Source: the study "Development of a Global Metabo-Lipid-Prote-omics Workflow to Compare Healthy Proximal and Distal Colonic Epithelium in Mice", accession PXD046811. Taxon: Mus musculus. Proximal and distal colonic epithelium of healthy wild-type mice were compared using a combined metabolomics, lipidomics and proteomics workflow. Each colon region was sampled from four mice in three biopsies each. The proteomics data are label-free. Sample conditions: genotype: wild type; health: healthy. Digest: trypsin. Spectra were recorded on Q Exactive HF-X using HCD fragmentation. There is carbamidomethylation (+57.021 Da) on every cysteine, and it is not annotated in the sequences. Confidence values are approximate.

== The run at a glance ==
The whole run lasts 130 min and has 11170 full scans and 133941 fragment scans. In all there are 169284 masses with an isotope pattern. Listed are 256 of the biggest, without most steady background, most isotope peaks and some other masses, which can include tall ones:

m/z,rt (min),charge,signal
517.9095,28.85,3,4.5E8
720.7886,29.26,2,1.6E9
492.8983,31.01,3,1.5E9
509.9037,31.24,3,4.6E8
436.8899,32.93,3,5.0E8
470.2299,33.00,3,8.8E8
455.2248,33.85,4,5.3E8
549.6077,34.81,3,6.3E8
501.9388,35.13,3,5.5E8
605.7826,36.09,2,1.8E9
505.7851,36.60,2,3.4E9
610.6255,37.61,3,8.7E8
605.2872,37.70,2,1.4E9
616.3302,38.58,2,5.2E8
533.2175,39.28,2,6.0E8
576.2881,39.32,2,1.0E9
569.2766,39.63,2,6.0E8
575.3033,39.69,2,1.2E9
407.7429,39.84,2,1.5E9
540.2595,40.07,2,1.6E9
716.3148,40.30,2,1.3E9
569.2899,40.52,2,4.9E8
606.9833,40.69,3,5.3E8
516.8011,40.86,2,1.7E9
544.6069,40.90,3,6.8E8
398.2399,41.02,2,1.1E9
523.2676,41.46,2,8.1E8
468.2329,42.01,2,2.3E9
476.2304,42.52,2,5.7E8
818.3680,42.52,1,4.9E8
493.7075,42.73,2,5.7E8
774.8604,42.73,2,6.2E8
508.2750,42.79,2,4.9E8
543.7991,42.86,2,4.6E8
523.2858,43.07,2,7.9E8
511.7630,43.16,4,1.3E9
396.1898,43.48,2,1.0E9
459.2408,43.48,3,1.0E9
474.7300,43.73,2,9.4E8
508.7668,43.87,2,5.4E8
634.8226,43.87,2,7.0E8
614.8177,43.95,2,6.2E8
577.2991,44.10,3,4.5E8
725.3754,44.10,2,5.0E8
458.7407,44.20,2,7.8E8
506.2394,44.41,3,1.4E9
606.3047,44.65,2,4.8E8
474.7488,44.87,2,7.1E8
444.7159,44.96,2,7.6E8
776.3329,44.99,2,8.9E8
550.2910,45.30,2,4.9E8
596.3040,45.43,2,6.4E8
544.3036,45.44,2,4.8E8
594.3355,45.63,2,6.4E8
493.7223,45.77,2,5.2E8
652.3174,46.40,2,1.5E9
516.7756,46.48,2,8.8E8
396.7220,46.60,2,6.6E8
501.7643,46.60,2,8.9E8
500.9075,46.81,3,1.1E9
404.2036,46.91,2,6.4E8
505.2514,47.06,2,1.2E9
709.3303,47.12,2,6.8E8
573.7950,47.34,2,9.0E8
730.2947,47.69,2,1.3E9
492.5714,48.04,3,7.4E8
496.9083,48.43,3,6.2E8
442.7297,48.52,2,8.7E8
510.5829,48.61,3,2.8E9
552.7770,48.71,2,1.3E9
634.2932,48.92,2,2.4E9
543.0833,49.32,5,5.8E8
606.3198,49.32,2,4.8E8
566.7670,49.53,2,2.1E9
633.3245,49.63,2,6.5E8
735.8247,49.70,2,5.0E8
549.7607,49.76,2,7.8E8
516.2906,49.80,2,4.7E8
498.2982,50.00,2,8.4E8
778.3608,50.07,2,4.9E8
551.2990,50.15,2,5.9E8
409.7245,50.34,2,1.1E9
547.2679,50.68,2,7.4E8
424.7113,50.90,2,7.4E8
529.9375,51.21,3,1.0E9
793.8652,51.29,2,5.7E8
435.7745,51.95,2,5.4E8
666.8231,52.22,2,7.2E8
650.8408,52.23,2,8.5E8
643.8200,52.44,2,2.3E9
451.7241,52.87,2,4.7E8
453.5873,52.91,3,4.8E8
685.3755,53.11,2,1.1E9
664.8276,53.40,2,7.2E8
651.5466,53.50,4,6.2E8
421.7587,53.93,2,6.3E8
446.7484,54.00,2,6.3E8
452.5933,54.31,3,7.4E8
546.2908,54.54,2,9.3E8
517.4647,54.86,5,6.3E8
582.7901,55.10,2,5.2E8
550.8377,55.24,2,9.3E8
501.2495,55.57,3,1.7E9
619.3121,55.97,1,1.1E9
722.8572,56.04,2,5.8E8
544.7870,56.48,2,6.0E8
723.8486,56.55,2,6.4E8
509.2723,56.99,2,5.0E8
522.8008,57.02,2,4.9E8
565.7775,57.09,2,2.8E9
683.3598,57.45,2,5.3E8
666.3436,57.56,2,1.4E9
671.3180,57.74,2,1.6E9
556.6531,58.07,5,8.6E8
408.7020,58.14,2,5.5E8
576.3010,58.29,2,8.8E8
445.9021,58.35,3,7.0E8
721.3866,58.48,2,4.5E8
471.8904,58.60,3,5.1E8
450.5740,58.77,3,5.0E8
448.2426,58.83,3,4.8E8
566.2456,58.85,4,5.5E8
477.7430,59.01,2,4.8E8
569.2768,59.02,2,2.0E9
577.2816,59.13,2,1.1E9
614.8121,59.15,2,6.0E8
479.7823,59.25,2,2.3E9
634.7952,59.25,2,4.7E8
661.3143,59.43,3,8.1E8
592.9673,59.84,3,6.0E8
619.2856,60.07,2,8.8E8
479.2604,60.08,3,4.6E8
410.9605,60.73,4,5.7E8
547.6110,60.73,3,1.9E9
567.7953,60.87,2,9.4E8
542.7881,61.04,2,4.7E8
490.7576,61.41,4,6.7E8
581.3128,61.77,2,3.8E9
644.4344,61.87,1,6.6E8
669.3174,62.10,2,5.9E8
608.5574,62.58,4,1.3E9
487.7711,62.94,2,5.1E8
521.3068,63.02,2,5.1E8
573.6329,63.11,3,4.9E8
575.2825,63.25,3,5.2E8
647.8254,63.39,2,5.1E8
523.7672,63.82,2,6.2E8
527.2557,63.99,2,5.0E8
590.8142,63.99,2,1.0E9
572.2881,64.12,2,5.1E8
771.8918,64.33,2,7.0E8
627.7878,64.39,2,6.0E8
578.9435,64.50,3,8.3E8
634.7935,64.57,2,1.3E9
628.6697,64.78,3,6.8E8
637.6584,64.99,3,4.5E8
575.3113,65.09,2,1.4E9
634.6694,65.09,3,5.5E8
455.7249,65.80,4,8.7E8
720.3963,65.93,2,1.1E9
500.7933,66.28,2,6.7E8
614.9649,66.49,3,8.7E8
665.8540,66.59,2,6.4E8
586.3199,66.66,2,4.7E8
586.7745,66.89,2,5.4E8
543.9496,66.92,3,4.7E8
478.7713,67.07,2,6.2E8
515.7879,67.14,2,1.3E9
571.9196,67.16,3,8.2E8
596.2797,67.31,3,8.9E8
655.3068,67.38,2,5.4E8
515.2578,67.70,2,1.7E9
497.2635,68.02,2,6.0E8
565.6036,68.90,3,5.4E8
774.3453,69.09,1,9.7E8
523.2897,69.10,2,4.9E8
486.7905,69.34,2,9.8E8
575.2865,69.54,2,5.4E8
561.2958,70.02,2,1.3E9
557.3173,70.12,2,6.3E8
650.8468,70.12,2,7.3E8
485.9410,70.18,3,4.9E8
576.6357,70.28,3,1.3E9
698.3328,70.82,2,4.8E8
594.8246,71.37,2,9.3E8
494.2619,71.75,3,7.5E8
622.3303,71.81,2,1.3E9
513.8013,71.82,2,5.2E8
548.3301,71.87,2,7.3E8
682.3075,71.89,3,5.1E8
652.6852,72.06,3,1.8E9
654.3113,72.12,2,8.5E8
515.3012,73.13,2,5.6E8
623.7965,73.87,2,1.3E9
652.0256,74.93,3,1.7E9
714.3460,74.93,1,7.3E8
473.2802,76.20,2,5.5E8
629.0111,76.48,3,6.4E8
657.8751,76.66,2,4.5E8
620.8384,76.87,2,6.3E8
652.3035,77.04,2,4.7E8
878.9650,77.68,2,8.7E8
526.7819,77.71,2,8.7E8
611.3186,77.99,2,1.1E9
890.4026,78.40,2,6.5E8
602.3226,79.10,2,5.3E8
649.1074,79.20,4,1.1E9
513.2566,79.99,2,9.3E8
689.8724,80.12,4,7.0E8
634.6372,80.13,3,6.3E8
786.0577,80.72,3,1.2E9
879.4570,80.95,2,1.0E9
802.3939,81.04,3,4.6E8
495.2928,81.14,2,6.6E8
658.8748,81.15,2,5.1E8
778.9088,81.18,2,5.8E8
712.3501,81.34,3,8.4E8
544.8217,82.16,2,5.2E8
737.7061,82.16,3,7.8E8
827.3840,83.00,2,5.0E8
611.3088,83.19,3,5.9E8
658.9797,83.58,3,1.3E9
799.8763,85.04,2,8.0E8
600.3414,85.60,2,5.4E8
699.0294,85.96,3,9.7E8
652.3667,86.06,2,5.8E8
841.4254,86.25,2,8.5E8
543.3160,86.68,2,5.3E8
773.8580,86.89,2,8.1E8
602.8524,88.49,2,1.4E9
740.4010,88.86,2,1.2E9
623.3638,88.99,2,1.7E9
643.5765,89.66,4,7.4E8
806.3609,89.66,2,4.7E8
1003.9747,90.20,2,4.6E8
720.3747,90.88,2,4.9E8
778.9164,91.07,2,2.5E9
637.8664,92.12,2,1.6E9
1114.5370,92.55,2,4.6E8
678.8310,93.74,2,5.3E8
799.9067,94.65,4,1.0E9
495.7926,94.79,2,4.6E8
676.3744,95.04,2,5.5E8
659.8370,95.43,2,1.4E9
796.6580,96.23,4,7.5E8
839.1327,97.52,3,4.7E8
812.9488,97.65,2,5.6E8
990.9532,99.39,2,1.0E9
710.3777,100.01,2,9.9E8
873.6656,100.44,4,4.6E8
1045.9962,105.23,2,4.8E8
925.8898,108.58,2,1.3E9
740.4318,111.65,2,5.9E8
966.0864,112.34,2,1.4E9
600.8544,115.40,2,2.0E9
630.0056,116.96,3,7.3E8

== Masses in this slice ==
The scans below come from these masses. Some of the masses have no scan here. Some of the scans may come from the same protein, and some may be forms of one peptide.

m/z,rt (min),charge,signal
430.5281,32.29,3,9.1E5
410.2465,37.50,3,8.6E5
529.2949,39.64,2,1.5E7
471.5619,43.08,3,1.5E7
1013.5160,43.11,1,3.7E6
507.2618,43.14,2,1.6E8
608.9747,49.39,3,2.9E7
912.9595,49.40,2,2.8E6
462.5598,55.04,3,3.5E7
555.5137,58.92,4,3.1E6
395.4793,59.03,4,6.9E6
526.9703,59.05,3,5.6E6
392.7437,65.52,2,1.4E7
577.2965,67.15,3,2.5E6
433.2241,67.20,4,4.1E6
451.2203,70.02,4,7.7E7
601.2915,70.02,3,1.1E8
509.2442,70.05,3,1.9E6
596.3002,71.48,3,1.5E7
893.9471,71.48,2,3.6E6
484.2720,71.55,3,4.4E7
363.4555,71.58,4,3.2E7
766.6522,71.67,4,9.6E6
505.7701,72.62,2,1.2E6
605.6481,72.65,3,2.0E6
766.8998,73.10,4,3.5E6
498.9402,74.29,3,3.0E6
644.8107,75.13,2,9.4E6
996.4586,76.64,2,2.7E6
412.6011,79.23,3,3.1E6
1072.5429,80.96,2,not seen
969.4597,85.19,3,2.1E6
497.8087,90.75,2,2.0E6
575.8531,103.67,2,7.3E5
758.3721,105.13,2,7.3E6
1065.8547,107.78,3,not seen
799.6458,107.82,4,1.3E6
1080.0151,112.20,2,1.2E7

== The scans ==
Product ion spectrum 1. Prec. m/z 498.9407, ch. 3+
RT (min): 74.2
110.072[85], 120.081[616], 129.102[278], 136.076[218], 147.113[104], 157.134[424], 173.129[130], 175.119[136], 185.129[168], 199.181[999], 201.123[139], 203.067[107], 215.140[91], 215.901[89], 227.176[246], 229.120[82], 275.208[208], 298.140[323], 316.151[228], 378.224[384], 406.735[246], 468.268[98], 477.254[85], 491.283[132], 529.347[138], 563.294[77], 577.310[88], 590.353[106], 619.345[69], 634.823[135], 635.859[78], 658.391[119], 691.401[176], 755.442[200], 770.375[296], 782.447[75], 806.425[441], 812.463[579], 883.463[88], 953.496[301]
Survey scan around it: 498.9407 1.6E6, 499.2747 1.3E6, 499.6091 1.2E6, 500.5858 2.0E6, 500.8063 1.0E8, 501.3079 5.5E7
First choice: IIDSLFN[Deamidated]TVTDKK
ID confidence: 99%
Also possible: n/a
Peaks accounted for: a2 = 199.18; imm. F = 120.08; y7 = 806.43; IDS-H2O internal = 298.14; y8 = 953.50; y1-H2O = 129.10; b2 = 227.18; IDS internal = 316.15; y2 = 275.21; y6 = 691.40; SL internal = 201.12; y11^2 = 634.82; y4 = 491.28; SL-CO internal = 173.13; DS internal = 203.07; y5 = 590.35; y1 = 147.11; y10^2 = 577.31; y8^2 = 477.25; ID internal = 229.12

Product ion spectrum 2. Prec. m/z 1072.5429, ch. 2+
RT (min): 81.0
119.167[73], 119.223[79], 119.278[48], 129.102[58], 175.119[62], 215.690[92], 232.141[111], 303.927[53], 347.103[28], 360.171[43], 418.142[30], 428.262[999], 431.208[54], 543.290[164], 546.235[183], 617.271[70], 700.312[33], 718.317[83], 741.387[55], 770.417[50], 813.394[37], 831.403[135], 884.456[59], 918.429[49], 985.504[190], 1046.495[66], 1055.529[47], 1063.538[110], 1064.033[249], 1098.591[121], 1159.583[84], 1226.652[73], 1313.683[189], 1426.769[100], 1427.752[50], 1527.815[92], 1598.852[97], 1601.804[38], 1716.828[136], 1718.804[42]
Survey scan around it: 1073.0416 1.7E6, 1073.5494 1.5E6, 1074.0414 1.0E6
First choice: KACADATLSQITNNIDPVGR
ID confidence: 99%
Also possible: n/a
Peaks accounted for: y4 = 428.26; parent-NH3^2 = 1064.03; y9 = 985.50; y12 = 1313.68; b5 = 546.24; y5 = 543.29; b16 = 1716.83; b8 = 831.40; y10 = 1098.59; y2 = 232.14; parent-H2O^2 = 1063.54; y13 = 1426.77; y15 = 1598.85; y14 = 1527.82; b11 = 1159.58; b7 = 718.32; y11 = 1226.65; b6 = 617.27; b10 = 1046.50; y1 = 175.12; y8 = 884.46; b4 = 431.21; y7 = 770.42; b9 = 918.43; b3 = 360.17; b15 = 1601.80; b8-H2O = 813.39; b7-H2O = 700.31; ACAD internal = 418.14; CAD internal = 347.10

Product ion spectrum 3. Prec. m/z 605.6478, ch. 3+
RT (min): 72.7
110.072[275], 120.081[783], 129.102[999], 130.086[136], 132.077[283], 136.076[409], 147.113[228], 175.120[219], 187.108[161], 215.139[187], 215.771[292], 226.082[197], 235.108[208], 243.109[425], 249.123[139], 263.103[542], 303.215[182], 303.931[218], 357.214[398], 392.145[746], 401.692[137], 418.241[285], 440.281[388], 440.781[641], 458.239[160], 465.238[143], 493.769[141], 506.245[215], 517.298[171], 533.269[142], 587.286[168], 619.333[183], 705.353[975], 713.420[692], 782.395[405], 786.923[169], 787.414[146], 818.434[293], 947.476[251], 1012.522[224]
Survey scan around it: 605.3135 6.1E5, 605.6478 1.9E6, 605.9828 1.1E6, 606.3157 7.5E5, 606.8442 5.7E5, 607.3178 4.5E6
First choice: EGKDFKDVIYLTEEK as its M+1 isotope
ID confidence: 90%
Also possible: n/a
Peaks accounted for: y1-H2O = 129.10; b6 = 705.35; imm. F = 120.08; imm. Y = 136.08; y6 = 782.40; y1 = 147.11; y4 = 506.25; y5 = 619.33; b7-H2O^2 = 401.69; y1-NH3 = 130.09

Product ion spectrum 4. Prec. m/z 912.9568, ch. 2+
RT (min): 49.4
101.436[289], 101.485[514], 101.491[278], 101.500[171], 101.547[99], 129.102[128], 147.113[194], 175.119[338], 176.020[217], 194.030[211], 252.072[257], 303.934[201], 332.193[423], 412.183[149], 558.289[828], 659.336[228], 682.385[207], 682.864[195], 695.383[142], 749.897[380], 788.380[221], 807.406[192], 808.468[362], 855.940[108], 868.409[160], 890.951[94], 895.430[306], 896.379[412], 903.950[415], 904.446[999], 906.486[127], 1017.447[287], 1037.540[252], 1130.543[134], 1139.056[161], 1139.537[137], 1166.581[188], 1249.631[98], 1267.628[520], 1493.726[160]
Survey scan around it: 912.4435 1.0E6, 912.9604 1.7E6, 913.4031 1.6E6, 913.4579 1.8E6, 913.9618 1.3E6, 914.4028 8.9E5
First choice: NPDRVLIGGDETPEGQK
ID confidence: 99%
Also possible: n/a
Peaks accounted for: parent-NH3^2 = 904.45; y5 = 558.29; b12 = 1267.63; y3 = 332.19; parent-H2O^2 = 903.95; y14^2 = 749.90; b7 = 808.47; y10 = 1017.45; b10 = 1037.54; y6 = 659.34; y7 = 788.38; y1 = 147.11; y15^2 = 807.41; b11 = 1166.58; b14 = 1493.73; PEGQ internal = 412.18; b6 = 695.38; y11 = 1130.54; y1-H2O = 129.10; y16^2 = 855.94

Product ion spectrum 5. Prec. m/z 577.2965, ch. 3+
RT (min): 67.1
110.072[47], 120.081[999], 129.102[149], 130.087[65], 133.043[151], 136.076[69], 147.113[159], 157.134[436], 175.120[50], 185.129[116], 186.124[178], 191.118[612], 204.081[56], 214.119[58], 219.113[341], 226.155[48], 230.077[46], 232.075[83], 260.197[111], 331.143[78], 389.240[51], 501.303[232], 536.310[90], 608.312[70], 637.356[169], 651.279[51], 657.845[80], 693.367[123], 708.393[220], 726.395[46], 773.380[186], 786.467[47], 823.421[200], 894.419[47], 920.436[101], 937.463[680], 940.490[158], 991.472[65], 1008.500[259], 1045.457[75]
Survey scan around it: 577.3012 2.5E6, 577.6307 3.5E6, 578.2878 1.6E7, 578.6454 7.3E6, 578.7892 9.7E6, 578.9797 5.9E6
First choice: ALCAVYEHWVPKEK
ID confidence: 90%
Also possible: n/a
Peaks accounted for: a2 = 157.13; y4 = 501.30; y12^2 = 773.38; y1 = 147.11; imm. C(cam) = 133.04; y1-H2O = 129.10; y11^2 = 693.37; b2 = 185.13; y10^2 = 657.85; CAV internal = 331.14; y9^2 = 608.31; imm. Y = 136.08; y1-NH3 = 130.09; imm. H = 110.07

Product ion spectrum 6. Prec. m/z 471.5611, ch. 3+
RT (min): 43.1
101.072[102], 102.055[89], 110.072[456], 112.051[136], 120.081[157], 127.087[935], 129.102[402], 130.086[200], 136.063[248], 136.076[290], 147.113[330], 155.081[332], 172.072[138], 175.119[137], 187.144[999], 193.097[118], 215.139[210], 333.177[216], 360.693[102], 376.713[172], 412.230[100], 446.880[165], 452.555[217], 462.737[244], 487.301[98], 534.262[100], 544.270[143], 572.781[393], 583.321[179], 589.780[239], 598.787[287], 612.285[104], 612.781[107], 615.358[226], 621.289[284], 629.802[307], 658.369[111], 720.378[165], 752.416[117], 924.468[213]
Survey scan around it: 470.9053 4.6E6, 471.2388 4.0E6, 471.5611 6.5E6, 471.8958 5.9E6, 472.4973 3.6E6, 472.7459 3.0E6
First choice: GPNGYGFHLHGEK
ID confidence: 99%
Also possible: n/a
Peaks accounted for: a2 = 127.09; imm. H = 110.07; y1-H2O = 129.10; y10^2 = 572.78; b2 = 155.08; y1 = 147.11; y11^2 = 629.80; imm. Y = 136.08; y11-NH3^2 = 621.29; y8^2 = 462.74; y12^3 = 452.56; y3 = 333.18; y8 = 924.47; y1-NH3 = 130.09; y5 = 583.32; y6 = 720.38; imm. F = 120.08; y9^2 = 544.27; NG internal = 172.07; y6^2 = 360.69; imm. E = 102.06

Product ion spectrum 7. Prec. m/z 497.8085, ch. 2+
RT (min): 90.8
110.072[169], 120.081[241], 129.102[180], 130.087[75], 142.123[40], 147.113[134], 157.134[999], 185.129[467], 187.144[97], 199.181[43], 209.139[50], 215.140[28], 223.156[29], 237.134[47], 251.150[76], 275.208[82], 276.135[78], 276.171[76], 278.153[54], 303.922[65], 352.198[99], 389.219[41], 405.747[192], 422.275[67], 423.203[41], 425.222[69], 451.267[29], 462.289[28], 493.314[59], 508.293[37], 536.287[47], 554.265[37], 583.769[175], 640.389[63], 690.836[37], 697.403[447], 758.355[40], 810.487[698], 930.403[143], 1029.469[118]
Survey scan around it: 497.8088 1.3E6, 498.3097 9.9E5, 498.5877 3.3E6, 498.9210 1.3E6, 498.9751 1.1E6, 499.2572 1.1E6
First choice: AILGFAFKK
ID confidence: 99%
Also possible: n/a
Peaks accounted for: a2 = 157.13; y7 = 810.49; b2 = 185.13; y6 = 697.40; imm. F = 120.08; y7^2 = 405.75; y1-H2O = 129.10; y1 = 147.11; y2 = 275.21; GFA internal = 276.14; FK internal = 276.17; y1-NH3 = 130.09; y3 = 422.28; y4 = 493.31; GFAF internal = 423.20; LGFA internal = 389.22; y8^2 = 462.29

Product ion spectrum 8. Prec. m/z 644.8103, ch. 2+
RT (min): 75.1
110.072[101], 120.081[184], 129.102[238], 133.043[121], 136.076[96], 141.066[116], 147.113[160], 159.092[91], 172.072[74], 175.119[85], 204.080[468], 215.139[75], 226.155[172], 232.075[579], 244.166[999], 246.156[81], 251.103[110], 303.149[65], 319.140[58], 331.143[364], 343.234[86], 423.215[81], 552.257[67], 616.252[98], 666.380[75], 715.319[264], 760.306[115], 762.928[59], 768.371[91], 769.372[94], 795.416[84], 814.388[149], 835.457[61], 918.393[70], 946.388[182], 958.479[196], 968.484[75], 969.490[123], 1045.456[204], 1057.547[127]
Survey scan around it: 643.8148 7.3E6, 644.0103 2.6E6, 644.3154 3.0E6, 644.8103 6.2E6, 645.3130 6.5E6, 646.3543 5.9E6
First choice: CAVYEHWVPK
ID confidence: 99%
Also possible: n/a
Peaks accounted for: y2 = 244.17; b2 = 232.08; a2 = 204.08; b3 = 331.14; y1-H2O = 129.10; b8 = 1045.46; y7 = 958.48; b7 = 946.39; y2-H2O = 226.16; y1 = 147.11; y8 = 1057.55; a1 = 133.04; b6 = 760.31; imm. H = 110.07; YEHW internal = 616.25; imm. Y = 136.08; imm. W = 159.09; y3 = 343.23; y6 = 795.42; HWV internal = 423.22; a7 = 918.39; EHWV internal = 552.26; a3 = 303.15

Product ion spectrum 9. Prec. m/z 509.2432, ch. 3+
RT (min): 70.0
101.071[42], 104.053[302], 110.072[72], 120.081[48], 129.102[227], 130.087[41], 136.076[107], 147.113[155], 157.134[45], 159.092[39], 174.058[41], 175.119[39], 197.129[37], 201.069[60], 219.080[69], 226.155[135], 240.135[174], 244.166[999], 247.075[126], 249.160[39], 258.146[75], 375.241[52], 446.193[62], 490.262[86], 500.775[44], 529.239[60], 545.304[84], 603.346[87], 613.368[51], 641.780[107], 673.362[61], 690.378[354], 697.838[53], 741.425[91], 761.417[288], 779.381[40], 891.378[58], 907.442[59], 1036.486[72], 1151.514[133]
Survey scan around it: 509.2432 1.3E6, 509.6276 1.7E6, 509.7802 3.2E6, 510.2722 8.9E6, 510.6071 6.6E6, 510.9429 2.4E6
First choice: MDEGAHLHIYDPK
ID confidence: 85%
Also possible: n/a
Peaks accounted for: y2 = 244.17; imm. M = 104.05; y1-H2O = 129.10; y1 = 147.11; y2-H2O = 226.16; b2 = 247.08; b11^2 = 641.78; imm. Y = 136.08; imm. H = 110.07; a2 = 219.08; b8^2 = 446.19; HIYD internal = 529.24; b8 = 891.38; y12^2 = 697.84; y1-NH3 = 130.09

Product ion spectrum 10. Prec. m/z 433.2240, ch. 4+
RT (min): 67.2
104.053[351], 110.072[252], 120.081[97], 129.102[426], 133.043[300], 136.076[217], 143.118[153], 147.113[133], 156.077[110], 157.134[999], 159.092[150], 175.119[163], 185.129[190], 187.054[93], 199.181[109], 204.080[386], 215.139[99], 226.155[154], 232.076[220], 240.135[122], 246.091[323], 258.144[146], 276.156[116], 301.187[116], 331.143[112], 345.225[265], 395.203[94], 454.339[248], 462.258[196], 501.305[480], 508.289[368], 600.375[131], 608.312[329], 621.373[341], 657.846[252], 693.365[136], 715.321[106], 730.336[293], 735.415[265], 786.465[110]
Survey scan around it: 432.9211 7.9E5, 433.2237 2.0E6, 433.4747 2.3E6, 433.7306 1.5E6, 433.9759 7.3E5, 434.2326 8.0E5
Same neutral mass as scan 5, at another charge and at about the same time. Shared peaks include scan 5's b2, y1, y4, y9^2, y10^2 and y11^2.
First choice: ALCAVYEHWVPKEK
ID confidence: 99%
Also possible: n/a
Peaks accounted for: a2 = 157.13; y4 = 501.31; y1-H2O = 129.10; CA-CO internal = 204.08; y9^2 = 608.31; imm. C(cam) = 133.04; y10^2 = 657.85; imm. H = 110.07; CA internal = 232.08; imm. Y = 136.08; y7^2 = 462.26; b2 = 185.13; PK internal = 226.16; imm. W = 159.09; y2-H2O = 258.14; y11^2 = 693.37; y1 = 147.11; y5 = 600.38; y2 = 276.16; CAV internal = 331.14

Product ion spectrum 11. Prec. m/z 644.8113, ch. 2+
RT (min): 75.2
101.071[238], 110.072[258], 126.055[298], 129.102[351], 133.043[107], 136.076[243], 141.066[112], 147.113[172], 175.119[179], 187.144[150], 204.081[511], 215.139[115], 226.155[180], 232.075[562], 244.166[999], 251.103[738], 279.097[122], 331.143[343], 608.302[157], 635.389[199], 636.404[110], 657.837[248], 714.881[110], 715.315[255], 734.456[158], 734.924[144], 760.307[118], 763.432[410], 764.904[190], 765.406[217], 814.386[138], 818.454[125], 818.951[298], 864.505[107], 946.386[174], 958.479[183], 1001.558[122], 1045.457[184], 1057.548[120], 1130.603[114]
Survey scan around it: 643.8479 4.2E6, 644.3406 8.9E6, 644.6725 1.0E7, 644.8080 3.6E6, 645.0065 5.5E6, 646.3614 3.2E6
Same precursor as scan 8 and at about the same time. Recurring here: that scan's b3, b6, b7, b8, y1, y2, y7 and y8.
First choice: CAVYEHWVPK
ID confidence: 99%
Also possible: n/a
Peaks accounted for: y2 = 244.17; b2 = 232.08; a2 = 204.08; y1-H2O = 129.10; b3 = 331.14; imm. H = 110.07; imm. Y = 136.08; b8 = 1045.46; y7 = 958.48; y2-H2O = 226.16; b7 = 946.39; y1 = 147.11; y8 = 1057.55; b6 = 760.31; a1 = 133.04

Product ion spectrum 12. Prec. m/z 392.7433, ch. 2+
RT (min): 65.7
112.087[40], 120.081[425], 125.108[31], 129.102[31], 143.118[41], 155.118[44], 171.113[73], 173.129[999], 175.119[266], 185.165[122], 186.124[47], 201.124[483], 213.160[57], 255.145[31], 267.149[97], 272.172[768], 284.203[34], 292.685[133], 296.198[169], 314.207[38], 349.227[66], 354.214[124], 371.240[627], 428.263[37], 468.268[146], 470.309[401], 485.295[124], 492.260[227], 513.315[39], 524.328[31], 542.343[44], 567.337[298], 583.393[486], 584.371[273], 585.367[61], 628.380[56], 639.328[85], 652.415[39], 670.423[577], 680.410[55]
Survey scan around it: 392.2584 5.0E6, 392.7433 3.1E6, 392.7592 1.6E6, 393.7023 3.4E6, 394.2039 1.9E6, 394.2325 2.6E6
First choice: [Carbamyl]-AKKAAPR
ID confidence: 60%
Also possible: NKKAAPR, probability 25%; SLVRPGR, probability 5%
Fragments explained for the first candidate: y2 = 272.17; b3 = 371.24; y1 = 175.12; b3-NH3 = 354.21; y5 = 542.34; imm. R-NH3 = 112.09; b5 = 513.32; y2-NH3 = 255.15

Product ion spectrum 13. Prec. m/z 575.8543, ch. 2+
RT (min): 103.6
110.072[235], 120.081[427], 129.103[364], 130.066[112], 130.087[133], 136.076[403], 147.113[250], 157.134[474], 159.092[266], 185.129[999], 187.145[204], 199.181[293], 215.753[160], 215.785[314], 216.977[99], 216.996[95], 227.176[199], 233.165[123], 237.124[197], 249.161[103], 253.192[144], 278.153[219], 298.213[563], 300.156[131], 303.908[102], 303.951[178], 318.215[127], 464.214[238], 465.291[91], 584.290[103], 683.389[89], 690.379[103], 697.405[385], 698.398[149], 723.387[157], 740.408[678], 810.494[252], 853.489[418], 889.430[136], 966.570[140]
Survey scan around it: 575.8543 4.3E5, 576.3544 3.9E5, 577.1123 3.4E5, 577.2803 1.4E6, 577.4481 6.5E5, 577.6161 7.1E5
Against scan 7, the neutral mass is about 156.09 Da heavier. Recurring here: scan 7's y1. Moved by the same mass: scan 7's y6 to 853.49 (y7 here), y7 to 966.57 (y8 here).
First choice: IAILGFAFK[Carbamyl]K
ID confidence: 90%
Also possible: n/a
Peaks accounted for: b2 = 185.13; y6 = 740.41; b3 = 298.21; a2 = 157.13; imm. F = 120.08; y7 = 853.49; y1-H2O = 129.10; IL-CO internal = 199.18; y1 = 147.11; IL internal = 227.18; y6-NH3 = 723.39; y8 = 966.57; y1-NH3 = 130.09; y2 = 318.22; y3 = 465.29; y5 = 683.39

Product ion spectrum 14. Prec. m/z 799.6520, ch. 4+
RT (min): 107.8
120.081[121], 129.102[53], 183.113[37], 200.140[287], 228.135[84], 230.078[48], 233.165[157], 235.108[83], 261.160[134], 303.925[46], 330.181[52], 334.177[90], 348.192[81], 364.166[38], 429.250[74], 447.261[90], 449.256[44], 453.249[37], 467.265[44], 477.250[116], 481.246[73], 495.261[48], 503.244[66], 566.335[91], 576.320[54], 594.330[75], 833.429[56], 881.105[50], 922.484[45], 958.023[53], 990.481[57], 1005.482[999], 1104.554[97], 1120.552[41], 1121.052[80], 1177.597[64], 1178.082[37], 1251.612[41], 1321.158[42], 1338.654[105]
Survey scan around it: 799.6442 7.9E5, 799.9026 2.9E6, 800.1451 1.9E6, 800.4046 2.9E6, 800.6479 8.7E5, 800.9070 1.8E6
First choice: NINDVDTALSFYHMAGASLDKVTMQQVAR
ID confidence: 60%
Also possible: FIGYLKQNTYCFPHSLRWIVSQM[Oxidation]YK, probability 10%
Fragments explained for the first candidate: a2 = 200.14; imm. F = 120.08; b2 = 228.14; y20^2 13C = 1121.05; y7 = 833.43; y20^2 = 1120.55

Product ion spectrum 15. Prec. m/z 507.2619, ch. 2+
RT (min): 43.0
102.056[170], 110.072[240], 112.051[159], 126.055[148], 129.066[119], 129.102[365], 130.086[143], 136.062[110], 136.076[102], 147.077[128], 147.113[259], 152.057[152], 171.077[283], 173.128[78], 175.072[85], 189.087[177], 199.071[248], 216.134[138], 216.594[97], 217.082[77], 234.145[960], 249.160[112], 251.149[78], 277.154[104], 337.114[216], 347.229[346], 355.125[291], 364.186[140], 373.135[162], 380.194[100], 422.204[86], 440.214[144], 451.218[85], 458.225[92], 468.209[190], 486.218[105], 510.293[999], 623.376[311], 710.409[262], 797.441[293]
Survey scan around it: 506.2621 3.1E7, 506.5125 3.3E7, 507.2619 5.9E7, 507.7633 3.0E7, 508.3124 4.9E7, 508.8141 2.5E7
First choice: ESSSIYISK
ID confidence: 99%
Also possible: n/a
Peaks accounted for: y4 = 510.29; y2 = 234.15; y1-H2O = 129.10; y3 = 347.23; y5 = 623.38; y7 = 797.44; y6 = 710.41; y1 = 147.11; b2-H2O = 199.07; a2 = 189.09; a1 = 102.06; b4-H2O = 373.14; y1-NH3 = 130.09; SIY internal = 364.19; y2-H2O = 216.13; SS-CO internal = 147.08; IY-CO internal = 249.16; b5-H2O = 486.22; IY internal = 277.15; imm. Y = 136.08; SS internal = 175.07; SSIY internal = 451.22; b2 = 217.08

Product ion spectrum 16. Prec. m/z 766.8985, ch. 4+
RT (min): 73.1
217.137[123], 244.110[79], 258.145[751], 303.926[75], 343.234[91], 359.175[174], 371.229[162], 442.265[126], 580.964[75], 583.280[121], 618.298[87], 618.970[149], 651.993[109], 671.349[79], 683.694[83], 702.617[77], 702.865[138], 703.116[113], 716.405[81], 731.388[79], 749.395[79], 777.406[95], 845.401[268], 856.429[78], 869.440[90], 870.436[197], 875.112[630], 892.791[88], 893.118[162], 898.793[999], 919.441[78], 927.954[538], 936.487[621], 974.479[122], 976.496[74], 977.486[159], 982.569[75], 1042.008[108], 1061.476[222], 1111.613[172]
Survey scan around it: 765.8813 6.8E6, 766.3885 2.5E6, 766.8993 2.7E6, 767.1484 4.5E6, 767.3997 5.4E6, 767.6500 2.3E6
First choice: SGLLAGDRLVEVN[Deamidated]GENVEKETHQQVVSR
ID confidence: 90%
Also possible: n/a
Peaks accounted for: y24^3 = 898.79; b3 = 258.15; y23^3 = 875.11; y25^3 = 936.49; y16^2 = 927.95; y15^2 = 870.44; b11 = 1111.61; b4 = 371.23; y17^2 = 977.49; y16^3 = 618.97; y25^4 13C = 702.87; b5 = 442.27; y25^4 13C2 = 703.12; y17^3 = 651.99; y18^2 = 1042.01; y13^2 = 777.41; a4 = 343.23; y6 = 716.41; y16-NH3^2 = 919.44; y25^4 = 702.62; b10 = 982.57

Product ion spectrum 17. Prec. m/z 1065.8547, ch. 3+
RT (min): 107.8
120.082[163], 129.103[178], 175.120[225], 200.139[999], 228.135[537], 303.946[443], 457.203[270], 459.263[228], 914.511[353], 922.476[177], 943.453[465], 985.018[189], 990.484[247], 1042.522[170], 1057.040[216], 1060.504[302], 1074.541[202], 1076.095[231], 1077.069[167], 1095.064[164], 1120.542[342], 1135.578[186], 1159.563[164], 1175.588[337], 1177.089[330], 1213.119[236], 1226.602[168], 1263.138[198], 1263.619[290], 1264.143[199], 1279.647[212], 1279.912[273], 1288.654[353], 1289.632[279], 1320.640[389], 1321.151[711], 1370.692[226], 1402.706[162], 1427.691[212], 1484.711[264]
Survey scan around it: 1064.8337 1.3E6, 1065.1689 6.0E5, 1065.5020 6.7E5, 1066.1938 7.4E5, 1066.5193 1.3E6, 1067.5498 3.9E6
First choice: NINDVDTALSFYHMAGASLDKVTMQQVAR
ID confidence: 90%
Also possible: n/a
Peaks accounted for: a2 = 200.14; y24^2 13C = 1321.15; b2 = 228.14; y24^2 = 1320.64; y20^2 = 1120.54; y21^2 = 1177.09; b4 = 457.20; y27^2 = 1484.71; y1 = 175.12; y26^2 = 1427.69; y23^2 = 1263.14; imm. F = 120.08

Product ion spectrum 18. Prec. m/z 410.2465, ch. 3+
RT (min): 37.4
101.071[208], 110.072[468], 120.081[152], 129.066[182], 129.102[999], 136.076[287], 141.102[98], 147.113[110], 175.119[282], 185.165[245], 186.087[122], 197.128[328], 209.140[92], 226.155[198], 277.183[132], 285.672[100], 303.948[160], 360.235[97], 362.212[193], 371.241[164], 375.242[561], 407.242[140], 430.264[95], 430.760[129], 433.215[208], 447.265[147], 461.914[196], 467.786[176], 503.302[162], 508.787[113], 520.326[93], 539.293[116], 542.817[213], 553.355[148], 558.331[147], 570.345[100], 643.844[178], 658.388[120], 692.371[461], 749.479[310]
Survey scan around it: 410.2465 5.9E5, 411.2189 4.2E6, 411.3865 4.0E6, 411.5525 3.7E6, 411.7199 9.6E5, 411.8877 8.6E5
First choice: IVTEKSTVPVR
ID confidence: 90%
Also possible: n/a
Peaks accounted for: y1 = 175.12; a2 = 185.17; y3 = 371.24; y5-H2O = 553.36; y10^2 = 558.33; b6 = 658.39; y9^2 = 508.79

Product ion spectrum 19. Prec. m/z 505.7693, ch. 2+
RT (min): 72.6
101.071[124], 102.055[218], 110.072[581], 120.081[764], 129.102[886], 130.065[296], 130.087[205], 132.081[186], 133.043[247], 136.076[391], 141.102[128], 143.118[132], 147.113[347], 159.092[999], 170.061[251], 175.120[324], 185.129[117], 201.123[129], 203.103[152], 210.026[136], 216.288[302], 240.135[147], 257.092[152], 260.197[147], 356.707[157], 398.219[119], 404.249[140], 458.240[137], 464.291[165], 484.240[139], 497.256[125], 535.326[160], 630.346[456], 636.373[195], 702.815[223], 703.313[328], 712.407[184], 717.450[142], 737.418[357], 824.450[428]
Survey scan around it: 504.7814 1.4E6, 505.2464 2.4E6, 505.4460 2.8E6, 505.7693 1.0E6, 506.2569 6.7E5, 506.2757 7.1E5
First choice: WSTTAGFLK
ID confidence: 99%
Also possible: n/a
Peaks accounted for: imm. W = 159.09; y1-H2O = 129.10; imm. F = 120.08; y8 = 824.45; y7 = 737.42; y1 = 147.11; y1-NH3 = 130.09; y6 = 636.37; y4 = 464.29; y5 = 535.33; y2 = 260.20; parent-NH3^2 = 497.26

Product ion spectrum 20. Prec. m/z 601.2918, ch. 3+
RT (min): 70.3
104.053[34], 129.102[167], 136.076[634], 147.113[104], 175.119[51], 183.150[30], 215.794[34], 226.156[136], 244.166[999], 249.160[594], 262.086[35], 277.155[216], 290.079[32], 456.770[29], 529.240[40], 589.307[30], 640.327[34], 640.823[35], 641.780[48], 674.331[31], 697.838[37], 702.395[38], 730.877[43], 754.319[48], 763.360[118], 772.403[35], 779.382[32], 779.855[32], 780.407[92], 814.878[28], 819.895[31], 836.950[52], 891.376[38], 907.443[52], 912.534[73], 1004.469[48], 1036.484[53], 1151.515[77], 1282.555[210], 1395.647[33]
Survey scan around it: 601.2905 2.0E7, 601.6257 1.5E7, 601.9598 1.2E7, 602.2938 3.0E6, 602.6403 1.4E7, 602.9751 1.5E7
Compared with scan 9, this peptide measures about 276.15 Da heavier. The two peak together, so the shorter may have broken off the longer in the ion source. Recurring here: that scan's y1, y2 and y12^2. Shifted by that mass, divided by the ion's charge: that scan's b11^2 to 779.86 (b13^2 here).
First choice: YLMDEGAHLHIYDPK
ID confidence: 99%
Also possible: n/a
Peaks accounted for: y2 = 244.17; imm. Y = 136.08; a2 = 249.16; b2 = 277.16; y1-H2O = 129.10; y2-H2O = 226.16; y13^2 = 763.36; y1 = 147.11; HIYD internal = 529.24; y12^2 = 697.84; y11^2 13C = 640.82; y6 = 772.40; imm. M = 104.05; y11^2 = 640.33; b13^2 = 779.86; y14^2 = 819.90

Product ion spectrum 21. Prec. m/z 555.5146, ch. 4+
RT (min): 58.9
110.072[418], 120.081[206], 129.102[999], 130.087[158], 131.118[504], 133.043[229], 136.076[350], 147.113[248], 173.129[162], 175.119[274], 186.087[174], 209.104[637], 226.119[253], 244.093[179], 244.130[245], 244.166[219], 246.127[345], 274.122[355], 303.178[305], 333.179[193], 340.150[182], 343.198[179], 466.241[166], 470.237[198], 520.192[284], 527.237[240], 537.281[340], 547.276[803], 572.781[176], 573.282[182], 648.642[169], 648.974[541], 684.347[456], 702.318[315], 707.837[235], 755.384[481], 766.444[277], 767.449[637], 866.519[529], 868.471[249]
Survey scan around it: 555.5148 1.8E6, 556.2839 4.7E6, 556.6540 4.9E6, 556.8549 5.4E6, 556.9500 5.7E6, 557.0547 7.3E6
First choice: LCCLEKGPN[Deamidated]GYGFHLHGEK as its M+2 isotope
ID confidence: 80%
Also possible: LCCLEKGPNGYGFHLHGEK as its M+3 isotope, probability 10%
Fragments explained for the first candidate: y1-H2O = 129.10; y17^3 13C = 648.97; imm. H = 110.07; b2 = 274.12; imm. Y = 136.08; a2 = 246.13; y1 = 147.11; imm. C(cam) = 133.04; imm. F = 120.08; y4 = 470.24; y3 = 333.18; y10^2 13C = 573.28; y10^2 = 572.78; y17^3 = 648.64; y1-NH3 = 130.09

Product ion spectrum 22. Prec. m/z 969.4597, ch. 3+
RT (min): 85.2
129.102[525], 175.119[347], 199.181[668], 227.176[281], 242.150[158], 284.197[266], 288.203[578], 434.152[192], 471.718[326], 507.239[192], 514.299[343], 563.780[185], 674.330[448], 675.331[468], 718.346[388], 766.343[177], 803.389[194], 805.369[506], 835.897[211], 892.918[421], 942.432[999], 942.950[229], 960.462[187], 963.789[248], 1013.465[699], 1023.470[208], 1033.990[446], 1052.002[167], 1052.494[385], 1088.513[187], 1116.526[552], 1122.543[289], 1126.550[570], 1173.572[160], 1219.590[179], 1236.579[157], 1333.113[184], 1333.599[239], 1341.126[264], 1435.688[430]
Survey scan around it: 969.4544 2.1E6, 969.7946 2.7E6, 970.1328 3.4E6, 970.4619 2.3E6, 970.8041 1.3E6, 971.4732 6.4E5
First choice: KICCIGAGYVGGPTCSVIAHMCPEIR
ID confidence: 99%
Also possible: n/a
Peaks accounted for: y7 = 942.43; y8 = 1013.47; y2 = 288.20; y9 = 1126.55; y21^2 = 1116.53; y6 = 805.37; b5 = 675.33; y5 = 674.33; y16^2 = 892.92; y19^2 = 1052.49; y1 = 175.12; y4 = 514.30; y7^2 = 471.72; b10 = 1122.54; VIA internal = 284.20; parent-NH3^3 = 963.79; y14^2 = 835.90; b9 = 1023.47; b7 = 803.39; y8^2 = 507.24; ICC internal = 434.15; y9^2 = 563.78; IGA internal = 242.15; b12 = 1236.58

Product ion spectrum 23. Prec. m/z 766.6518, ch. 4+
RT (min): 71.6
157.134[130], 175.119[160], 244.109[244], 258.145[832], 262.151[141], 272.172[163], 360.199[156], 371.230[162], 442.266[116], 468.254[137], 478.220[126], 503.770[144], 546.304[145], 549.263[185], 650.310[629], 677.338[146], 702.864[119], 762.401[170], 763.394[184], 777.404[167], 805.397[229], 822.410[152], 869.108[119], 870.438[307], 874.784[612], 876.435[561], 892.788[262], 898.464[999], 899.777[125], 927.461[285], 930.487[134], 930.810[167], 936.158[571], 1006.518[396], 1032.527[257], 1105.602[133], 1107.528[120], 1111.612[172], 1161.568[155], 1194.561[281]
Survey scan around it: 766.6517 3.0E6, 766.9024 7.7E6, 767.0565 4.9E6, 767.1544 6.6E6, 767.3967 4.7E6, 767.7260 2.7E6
Compared with scan 16, this peptide measures about 0.99 Da lighter. Recurring here: that scan's b3, b4, b5, b11, y13^2 and y15^2. Shifted by that mass, divided by the ion's charge: scan 16's y16^2 to 927.46, y23^3 to 874.78, y24^3 to 898.46, y25^3 to 936.16.
First choice: SGLLAGDRLVEVNGENVEKETHQQVVSR
ID confidence: 90%
Also possible: n/a
Peaks accounted for: y24^3 = 898.46; b3 = 258.15; y23^3 = 874.78; y25^3 = 936.16; y15^2 = 870.44; y16^2 = 927.46; b11 = 1111.61; parent-NH3^4 = 762.40; y13^2 = 777.40; b4 = 371.23; y1 = 175.12; y2 = 262.15; b5 = 442.27
Apparently also in the isolation window: GWEEGVAQMSVGQR/2 at m/z 767.36, with b2 = 244.11; y3 = 360.20; y5 = 546.30; y6 = 677.34; y7 = 805.40; y8 = 876.44; y10 = 1032.53; y11 = 1161.57

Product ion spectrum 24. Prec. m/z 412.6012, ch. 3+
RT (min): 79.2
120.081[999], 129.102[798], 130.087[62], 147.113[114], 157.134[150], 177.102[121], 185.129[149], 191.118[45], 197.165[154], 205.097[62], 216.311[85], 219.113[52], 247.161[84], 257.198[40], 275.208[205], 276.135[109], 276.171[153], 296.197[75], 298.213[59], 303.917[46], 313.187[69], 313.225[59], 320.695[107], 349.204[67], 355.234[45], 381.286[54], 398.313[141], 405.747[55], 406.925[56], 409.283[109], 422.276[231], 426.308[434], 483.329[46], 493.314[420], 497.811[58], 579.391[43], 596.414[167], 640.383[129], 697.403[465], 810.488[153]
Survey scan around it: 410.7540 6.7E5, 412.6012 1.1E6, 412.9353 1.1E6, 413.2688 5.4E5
Compared with scan 7, this peptide measures about 241.18 Da heavier. Shared peaks include that scan's y1, y2, y3, y4, y6, y7 and y7^2. Shifted by that mass: that scan's b2 to 426.31 (b4 here).
First choice: KIAILGFAFKK
ID confidence: 99%
Also possible: n/a
Peaks accounted for: imm. F = 120.08; y1-H2O = 129.10; y6 = 697.40; b4 = 426.31; y4 = 493.31; y3 = 422.28; y2 = 275.21; b6 = 596.41; y7 = 810.49; FK internal = 276.17; IA-CO internal = 157.13; IA internal = 185.13; a4 = 398.31; y5 = 640.38; GF-CO internal = 177.10; y1 = 147.11; GFA internal = 276.14; b4-NH3 = 409.28; y5^2 = 320.70; y4^2 = 247.16; b3-NH3 = 296.20; y6^2 = 349.20; GF internal = 205.10; y1-NH3 = 130.09; IAI internal = 298.21; b3 = 313.23; y9^2 = 497.81; parent-NH3^3 = 406.93; y7^2 = 405.75; FA internal = 219.11; FA-CO internal = 191.12; AILG internal = 355.23; b6-NH3 = 579.39; y2-H2O = 257.20

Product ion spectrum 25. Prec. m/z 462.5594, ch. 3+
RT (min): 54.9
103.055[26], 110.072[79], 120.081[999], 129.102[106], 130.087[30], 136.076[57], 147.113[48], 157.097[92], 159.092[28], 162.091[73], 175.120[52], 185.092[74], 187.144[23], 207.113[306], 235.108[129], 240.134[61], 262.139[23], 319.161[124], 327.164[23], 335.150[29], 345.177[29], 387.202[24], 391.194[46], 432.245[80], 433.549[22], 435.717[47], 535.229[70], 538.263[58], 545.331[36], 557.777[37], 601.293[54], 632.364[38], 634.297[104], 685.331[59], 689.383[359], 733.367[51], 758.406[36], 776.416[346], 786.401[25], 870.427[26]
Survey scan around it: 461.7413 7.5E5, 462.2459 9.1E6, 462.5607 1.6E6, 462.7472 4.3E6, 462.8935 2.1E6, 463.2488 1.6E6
First choice: SPSPFHVVAECR
ID confidence: 99%
Also possible: n/a
Peaks accounted for: imm. F = 120.08; y5 = 634.30; a2 = 157.10; imm. H = 110.07; b2 = 185.09; y4 = 535.23; y10^2 = 601.29; y1 = 175.12; y6 = 733.37; y7^2 = 435.72; y9^2 = 557.78; y2 = 335.15; y7 = 870.43; y11^3 = 433.55

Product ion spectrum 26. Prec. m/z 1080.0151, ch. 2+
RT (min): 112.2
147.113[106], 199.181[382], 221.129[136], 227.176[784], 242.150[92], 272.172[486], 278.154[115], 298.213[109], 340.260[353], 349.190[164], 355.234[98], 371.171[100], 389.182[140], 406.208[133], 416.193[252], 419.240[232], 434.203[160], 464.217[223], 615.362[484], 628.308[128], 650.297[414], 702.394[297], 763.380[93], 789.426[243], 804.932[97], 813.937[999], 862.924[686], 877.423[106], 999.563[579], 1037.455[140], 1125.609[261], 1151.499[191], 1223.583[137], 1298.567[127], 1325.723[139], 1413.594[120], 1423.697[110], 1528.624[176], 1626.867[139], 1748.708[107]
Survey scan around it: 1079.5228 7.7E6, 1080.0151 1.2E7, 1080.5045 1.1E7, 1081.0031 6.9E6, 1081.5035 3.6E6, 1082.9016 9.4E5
First choice: LLLAGYDDFNCNVW[Dioxidation]DALK
ID confidence: 85%
Also possible: n/a
Peaks accounted for: b2 = 227.18; a2 = 199.18; b3 = 340.26; y9 = 1151.50; y12 = 1528.62; y8 = 1037.46; y10 = 1298.57; y11 = 1413.59; LLA internal = 298.21; y14 = 1748.71; y7 = 877.42; y1 = 147.11; y6 = 763.38; LAG internal = 242.15

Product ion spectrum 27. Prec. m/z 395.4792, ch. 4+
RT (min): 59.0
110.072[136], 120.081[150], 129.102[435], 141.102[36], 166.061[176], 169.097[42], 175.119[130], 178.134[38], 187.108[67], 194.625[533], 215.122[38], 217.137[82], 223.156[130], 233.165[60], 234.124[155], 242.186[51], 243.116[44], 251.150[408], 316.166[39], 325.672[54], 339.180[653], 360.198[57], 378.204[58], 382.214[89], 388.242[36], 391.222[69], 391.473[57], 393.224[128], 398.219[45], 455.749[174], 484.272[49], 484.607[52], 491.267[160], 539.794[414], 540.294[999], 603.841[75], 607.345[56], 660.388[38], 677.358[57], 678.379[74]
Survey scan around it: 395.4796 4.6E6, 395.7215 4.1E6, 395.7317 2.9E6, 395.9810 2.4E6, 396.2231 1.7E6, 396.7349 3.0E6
First choice: KMLKPAFIFDGRR
ID confidence: 99%
Also possible: n/a
Peaks accounted for: y3^2 = 194.63; y9^2 = 539.79; y7^2 = 455.75; y8^2 = 491.27; imm. F = 120.08; y1 = 175.12; y6^2 = 382.21; y10^2 = 603.84; parent-NH3^4 = 391.22; parent-NH3^4 13C = 391.47; y9^3 = 360.20; y5^2 = 325.67; y12^3 13C = 484.61; y12^3 = 484.27; b2-NH3 = 243.12; PAF internal = 316.17; y11^2 = 660.39; y3 = 388.24

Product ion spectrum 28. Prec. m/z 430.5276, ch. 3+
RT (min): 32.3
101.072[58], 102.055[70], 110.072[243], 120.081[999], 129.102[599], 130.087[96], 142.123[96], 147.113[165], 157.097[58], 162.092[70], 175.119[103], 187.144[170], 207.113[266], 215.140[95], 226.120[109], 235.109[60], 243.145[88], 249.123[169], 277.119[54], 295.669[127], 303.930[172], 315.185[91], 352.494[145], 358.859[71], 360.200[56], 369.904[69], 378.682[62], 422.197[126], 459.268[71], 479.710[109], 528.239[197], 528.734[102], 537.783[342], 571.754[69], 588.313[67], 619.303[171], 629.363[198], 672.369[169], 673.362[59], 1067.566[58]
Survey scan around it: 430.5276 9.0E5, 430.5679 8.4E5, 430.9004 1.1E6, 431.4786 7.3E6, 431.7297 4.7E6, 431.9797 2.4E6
First choice: FSPDSHCVANR
ID confidence: 99%
Also possible: n/a
Peaks accounted for: imm. F = 120.08; a2 = 207.11; imm. H = 110.07; y9^2 = 528.24; y5 = 619.30; y9^3 = 352.49; y7^2 = 422.20; y8^2 = 479.71; y1 = 175.12; y4 = 459.27; y10^2 = 571.75; y6^2 = 378.68; b2 = 235.11; y3 = 360.20

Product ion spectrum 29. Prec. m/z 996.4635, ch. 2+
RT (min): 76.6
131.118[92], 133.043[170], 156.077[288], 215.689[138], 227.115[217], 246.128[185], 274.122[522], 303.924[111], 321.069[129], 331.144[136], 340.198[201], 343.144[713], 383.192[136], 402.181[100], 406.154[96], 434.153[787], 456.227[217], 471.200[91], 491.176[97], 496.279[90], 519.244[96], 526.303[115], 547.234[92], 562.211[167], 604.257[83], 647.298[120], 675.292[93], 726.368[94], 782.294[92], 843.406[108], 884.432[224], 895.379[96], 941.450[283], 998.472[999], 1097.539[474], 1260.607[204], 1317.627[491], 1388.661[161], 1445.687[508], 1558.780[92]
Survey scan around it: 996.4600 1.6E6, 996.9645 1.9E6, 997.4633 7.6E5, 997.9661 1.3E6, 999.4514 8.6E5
First choice: ICCIGAGYVGGPTCSVIAH
ID confidence: 99%
Also possible: n/a
Peaks accounted for: y10 = 998.47; b3 = 434.15; b2 = 274.12; y15 = 1445.69; y13 = 1317.63; y11 = 1097.54; y1 = 156.08; y9 = 941.45; y8 = 884.43; y2 = 227.12; y12 = 1260.61; y3 = 340.20; a2 = 246.13; imm. C(cam) = 133.04; y14 = 1388.66; CIG internal = 331.14; CC internal = 321.07; a6 = 647.30; y5 = 526.30; CIGA internal = 402.18; CCIG internal = 491.18; a3 = 406.15; a4 = 519.24; b8 = 895.38; b6 = 675.29; b4 = 547.23; y16 = 1558.78; b5 = 604.26

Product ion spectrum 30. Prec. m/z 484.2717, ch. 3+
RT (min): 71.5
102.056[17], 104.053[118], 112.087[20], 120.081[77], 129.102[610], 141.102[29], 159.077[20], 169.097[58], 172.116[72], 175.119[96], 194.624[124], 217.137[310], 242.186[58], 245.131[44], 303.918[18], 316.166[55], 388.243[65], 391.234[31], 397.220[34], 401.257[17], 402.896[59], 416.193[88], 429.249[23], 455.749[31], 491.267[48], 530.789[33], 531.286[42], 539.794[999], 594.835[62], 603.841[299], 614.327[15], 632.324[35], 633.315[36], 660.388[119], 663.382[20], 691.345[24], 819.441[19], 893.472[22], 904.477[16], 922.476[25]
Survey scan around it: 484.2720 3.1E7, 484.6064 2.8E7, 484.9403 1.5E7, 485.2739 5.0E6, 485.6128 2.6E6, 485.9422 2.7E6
Relative to scan 27, the neutral mass is about 128.09 Da lighter. The peaks in common include that scan's y1, y3, y3^2, y7^2, y8^2, y9^2, y10^2 and y11^2.
First choice: MLKPAFIFDGRR
ID confidence: 99%
Also possible: n/a
Peaks accounted for: y9^2 = 539.79; a2 = 217.14; y10^2 = 603.84; y3^2 = 194.62; y11^2 = 660.39; imm. M = 104.05; y1 = 175.12; imm. F = 120.08; y3 = 388.24; y10-H2O^2 = 594.84; y10^3 = 402.90; PA internal = 169.10; LK internal = 242.19; PAF internal = 316.17; y8^2 = 491.27; b2 = 245.13; y9-H2O^2 13C = 531.29; y5-NH3 = 633.32; y5-H2O = 632.32; y9-H2O^2 = 530.79; y7^2 = 455.75; PA-CO internal = 141.10; PAFIFD internal = 691.35; PAFI internal = 429.25; y7-NH3 = 893.47; imm. R-NH3 = 112.09

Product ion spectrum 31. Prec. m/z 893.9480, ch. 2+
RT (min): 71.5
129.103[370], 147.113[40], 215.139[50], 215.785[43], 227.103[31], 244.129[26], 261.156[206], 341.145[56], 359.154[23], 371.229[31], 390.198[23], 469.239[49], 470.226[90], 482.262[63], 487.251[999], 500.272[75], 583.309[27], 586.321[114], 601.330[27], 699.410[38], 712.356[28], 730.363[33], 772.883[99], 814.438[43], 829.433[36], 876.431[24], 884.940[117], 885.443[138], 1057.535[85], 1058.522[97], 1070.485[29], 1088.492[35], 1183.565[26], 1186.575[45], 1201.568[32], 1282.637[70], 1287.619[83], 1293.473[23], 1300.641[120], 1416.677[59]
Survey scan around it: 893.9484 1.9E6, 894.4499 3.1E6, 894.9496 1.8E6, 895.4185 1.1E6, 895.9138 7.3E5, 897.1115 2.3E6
First choice: ELKETEGWDIVPENK
ID confidence: 99%
Also possible: n/a
Peaks accounted for: y4 = 487.25; y1-H2O = 129.10; y2 = 261.16; parent-NH3^2 = 885.44; b11 = 1300.64; parent-H2O^2 = 884.94; y5 = 586.32; y13^2 = 772.88; y4-NH3 = 470.23; y9 = 1057.54; y11 = 1287.62; b4 = 500.27; b11-H2O = 1282.64; b4-H2O = 482.26; y12 = 1416.68; PEN internal = 341.15; a2 = 215.14; y4-H2O = 469.24; y10 = 1186.58; y7 = 814.44; y1 = 147.11; y6 = 699.41; y14^2 = 829.43; b9 = 1088.49; b6 = 730.36; b10 = 1201.57; PE internal = 227.10; b3 = 371.23; b9-H2O = 1070.49; b6-H2O = 712.36; b5-H2O = 583.31; b10-H2O = 1183.57; y2-NH3 = 244.13; y3 = 390.20

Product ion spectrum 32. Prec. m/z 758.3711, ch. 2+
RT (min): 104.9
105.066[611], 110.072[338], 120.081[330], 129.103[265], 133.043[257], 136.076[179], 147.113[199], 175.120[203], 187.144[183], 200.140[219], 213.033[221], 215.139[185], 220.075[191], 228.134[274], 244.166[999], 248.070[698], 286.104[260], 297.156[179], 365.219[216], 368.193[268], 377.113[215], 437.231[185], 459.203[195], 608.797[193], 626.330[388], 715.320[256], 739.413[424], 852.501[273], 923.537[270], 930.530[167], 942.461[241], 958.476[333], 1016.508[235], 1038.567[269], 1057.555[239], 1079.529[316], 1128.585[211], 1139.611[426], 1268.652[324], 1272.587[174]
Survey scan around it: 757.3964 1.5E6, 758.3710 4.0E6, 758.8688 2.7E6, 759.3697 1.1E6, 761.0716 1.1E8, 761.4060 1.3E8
Against scan 11, the neutral mass is about 227.12 Da heavier. The peaks in common include scan 11's y1, y2, y7 and y8. Moved by the same mass: that scan's b2 to 459.20 (b4 here), b8 to 1272.59 (b10 here).
First choice: [Carbamyl]-ALCAVYEHWVPK
ID confidence: 65%
Also possible: n/a
Peaks accounted for: y2 = 244.17; imm. H = 110.07; y7 = 958.48; b2 = 228.13; y1-H2O = 129.10; imm. C(cam) = 133.04; y8 = 1057.56; a2 = 200.14; y9 = 1128.59; y1 = 147.11; b4 = 459.20; imm. Y = 136.08; b10 = 1272.59

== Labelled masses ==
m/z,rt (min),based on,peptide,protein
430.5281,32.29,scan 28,FSPDSHCVANR,Pard3
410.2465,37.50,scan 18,IVTEKSTVPVR,Ugdh
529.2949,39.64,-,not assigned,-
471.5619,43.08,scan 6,GPNGYGFHLHGEK,Nherf1
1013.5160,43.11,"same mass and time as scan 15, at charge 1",ESSSIYISK,Ugdh
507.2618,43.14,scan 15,ESSSIYISK,Ugdh
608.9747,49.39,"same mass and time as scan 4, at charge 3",NPDRVLIGGDETPEGQK,Ugdh
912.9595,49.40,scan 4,NPDRVLIGGDETPEGQK,Ugdh
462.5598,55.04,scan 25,SPSPFHVVAECR,Dnpep
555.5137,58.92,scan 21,LCCLEKGPN[Deamidated]GYGFHLHGEK as its M+2 isotope (uncertain),Nherf1
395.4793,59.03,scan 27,KMLKPAFIFDGRR,Ugdh
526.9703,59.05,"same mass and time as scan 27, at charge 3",KMLKPAFIFDGRR,Ugdh
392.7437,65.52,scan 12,[Carbamyl]-AKKAAPR (uncertain),"H1-3, if the peptide is right"
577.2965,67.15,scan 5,ALCAVYEHWVPKEK,Ugdh
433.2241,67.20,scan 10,ALCAVYEHWVPKEK,Ugdh
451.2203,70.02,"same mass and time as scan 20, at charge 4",YLMDEGAHLHIYDPK,Ugdh
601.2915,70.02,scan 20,YLMDEGAHLHIYDPK,Ugdh
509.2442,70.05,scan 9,MDEGAHLHIYDPK,Ugdh
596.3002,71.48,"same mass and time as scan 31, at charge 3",ELKETEGWDIVPENK,Dnpep
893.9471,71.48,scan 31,ELKETEGWDIVPENK,Dnpep
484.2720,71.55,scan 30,MLKPAFIFDGRR,Ugdh
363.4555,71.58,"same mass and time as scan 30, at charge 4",MLKPAFIFDGRR,Ugdh
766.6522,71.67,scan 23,SGLLAGDRLVEVNGENVEKETHQQVVSR,Nherf1
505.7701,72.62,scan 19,WSTTAGFLK,Pard3
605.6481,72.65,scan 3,EGKDFKDVIYLTEEK as its M+1 isotope,Ube3a
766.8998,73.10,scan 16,SGLLAGDRLVEVN[Deamidated]GENVEKETHQQVVSR,Nherf1
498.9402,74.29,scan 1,IIDSLFN[Deamidated]TVTDKK,Ugdh
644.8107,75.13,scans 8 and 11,CAVYEHWVPK,Ugdh
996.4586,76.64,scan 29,ICCIGAGYVGGPTCSVIAH,Ugdh
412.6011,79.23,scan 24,KIAILGFAFKK,Ugdh
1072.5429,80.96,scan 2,KACADATLSQITNNIDPVGR,Gnb1
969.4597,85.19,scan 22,KICCIGAGYVGGPTCSVIAHMCPEIR,Ugdh
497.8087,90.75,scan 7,AILGFAFKK,Ugdh
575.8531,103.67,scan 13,IAILGFAFK[Carbamyl]K,Ugdh
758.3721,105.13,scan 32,[Carbamyl]-ALCAVYEHWVPK (uncertain),"Ugdh, if the peptide is right"
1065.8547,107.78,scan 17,NINDVDTALSFYHMAGASLDKVTMQQVAR,Micu1
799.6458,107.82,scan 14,NINDVDTALSFYHMAGASLDKVTMQQVAR (uncertain),"Micu1, if the peptide is right"
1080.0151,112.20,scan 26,LLLAGYDDFNCNVW[Dioxidation]DALK,Gnb1

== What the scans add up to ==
- Scans 1, 4, 5, 7, 8, 9, 10, 11, 13, 15, 18, 20, 22, 24, 27, 29 and 30: 15 peptides of UDP-glucose 6-dehydrogenase (Ugdh, O70475). These scans cover residues 6-31, 125-135, 174-190, 194-207, 318-340, 347-370 and 431-443 of its 493 residues. Scan 32 may belong here too.
- Scans 2 and 26: 2 peptides of Guanine nucleotide-binding protein G(I)/G(S)/G(T) subunit beta-1 (Gnb1, P62874). These scans cover residues 23-42 and 284-301 of its 340 residues.
- Scans 6, 16, 21 and 23: 3 peptides of Na(+)/H(+) exchange regulatory cofactor NHE-RF1 (Nherf1, P70441). These scans cover residues 14-32 and 51-78 of its 355 residues.
- Scans 19 and 28: 2 peptides of Partitioning defective 3 homolog (Pard3, Q99NH2). These scans cover residues 173-181 and 382-392 of its 1333 residues.
- Scans 25 and 31: 2 peptides of Aspartyl aminopeptidase (Dnpep, Q9Z2W0). These scans cover residues 26-37 and 47-61 of its 473 residues.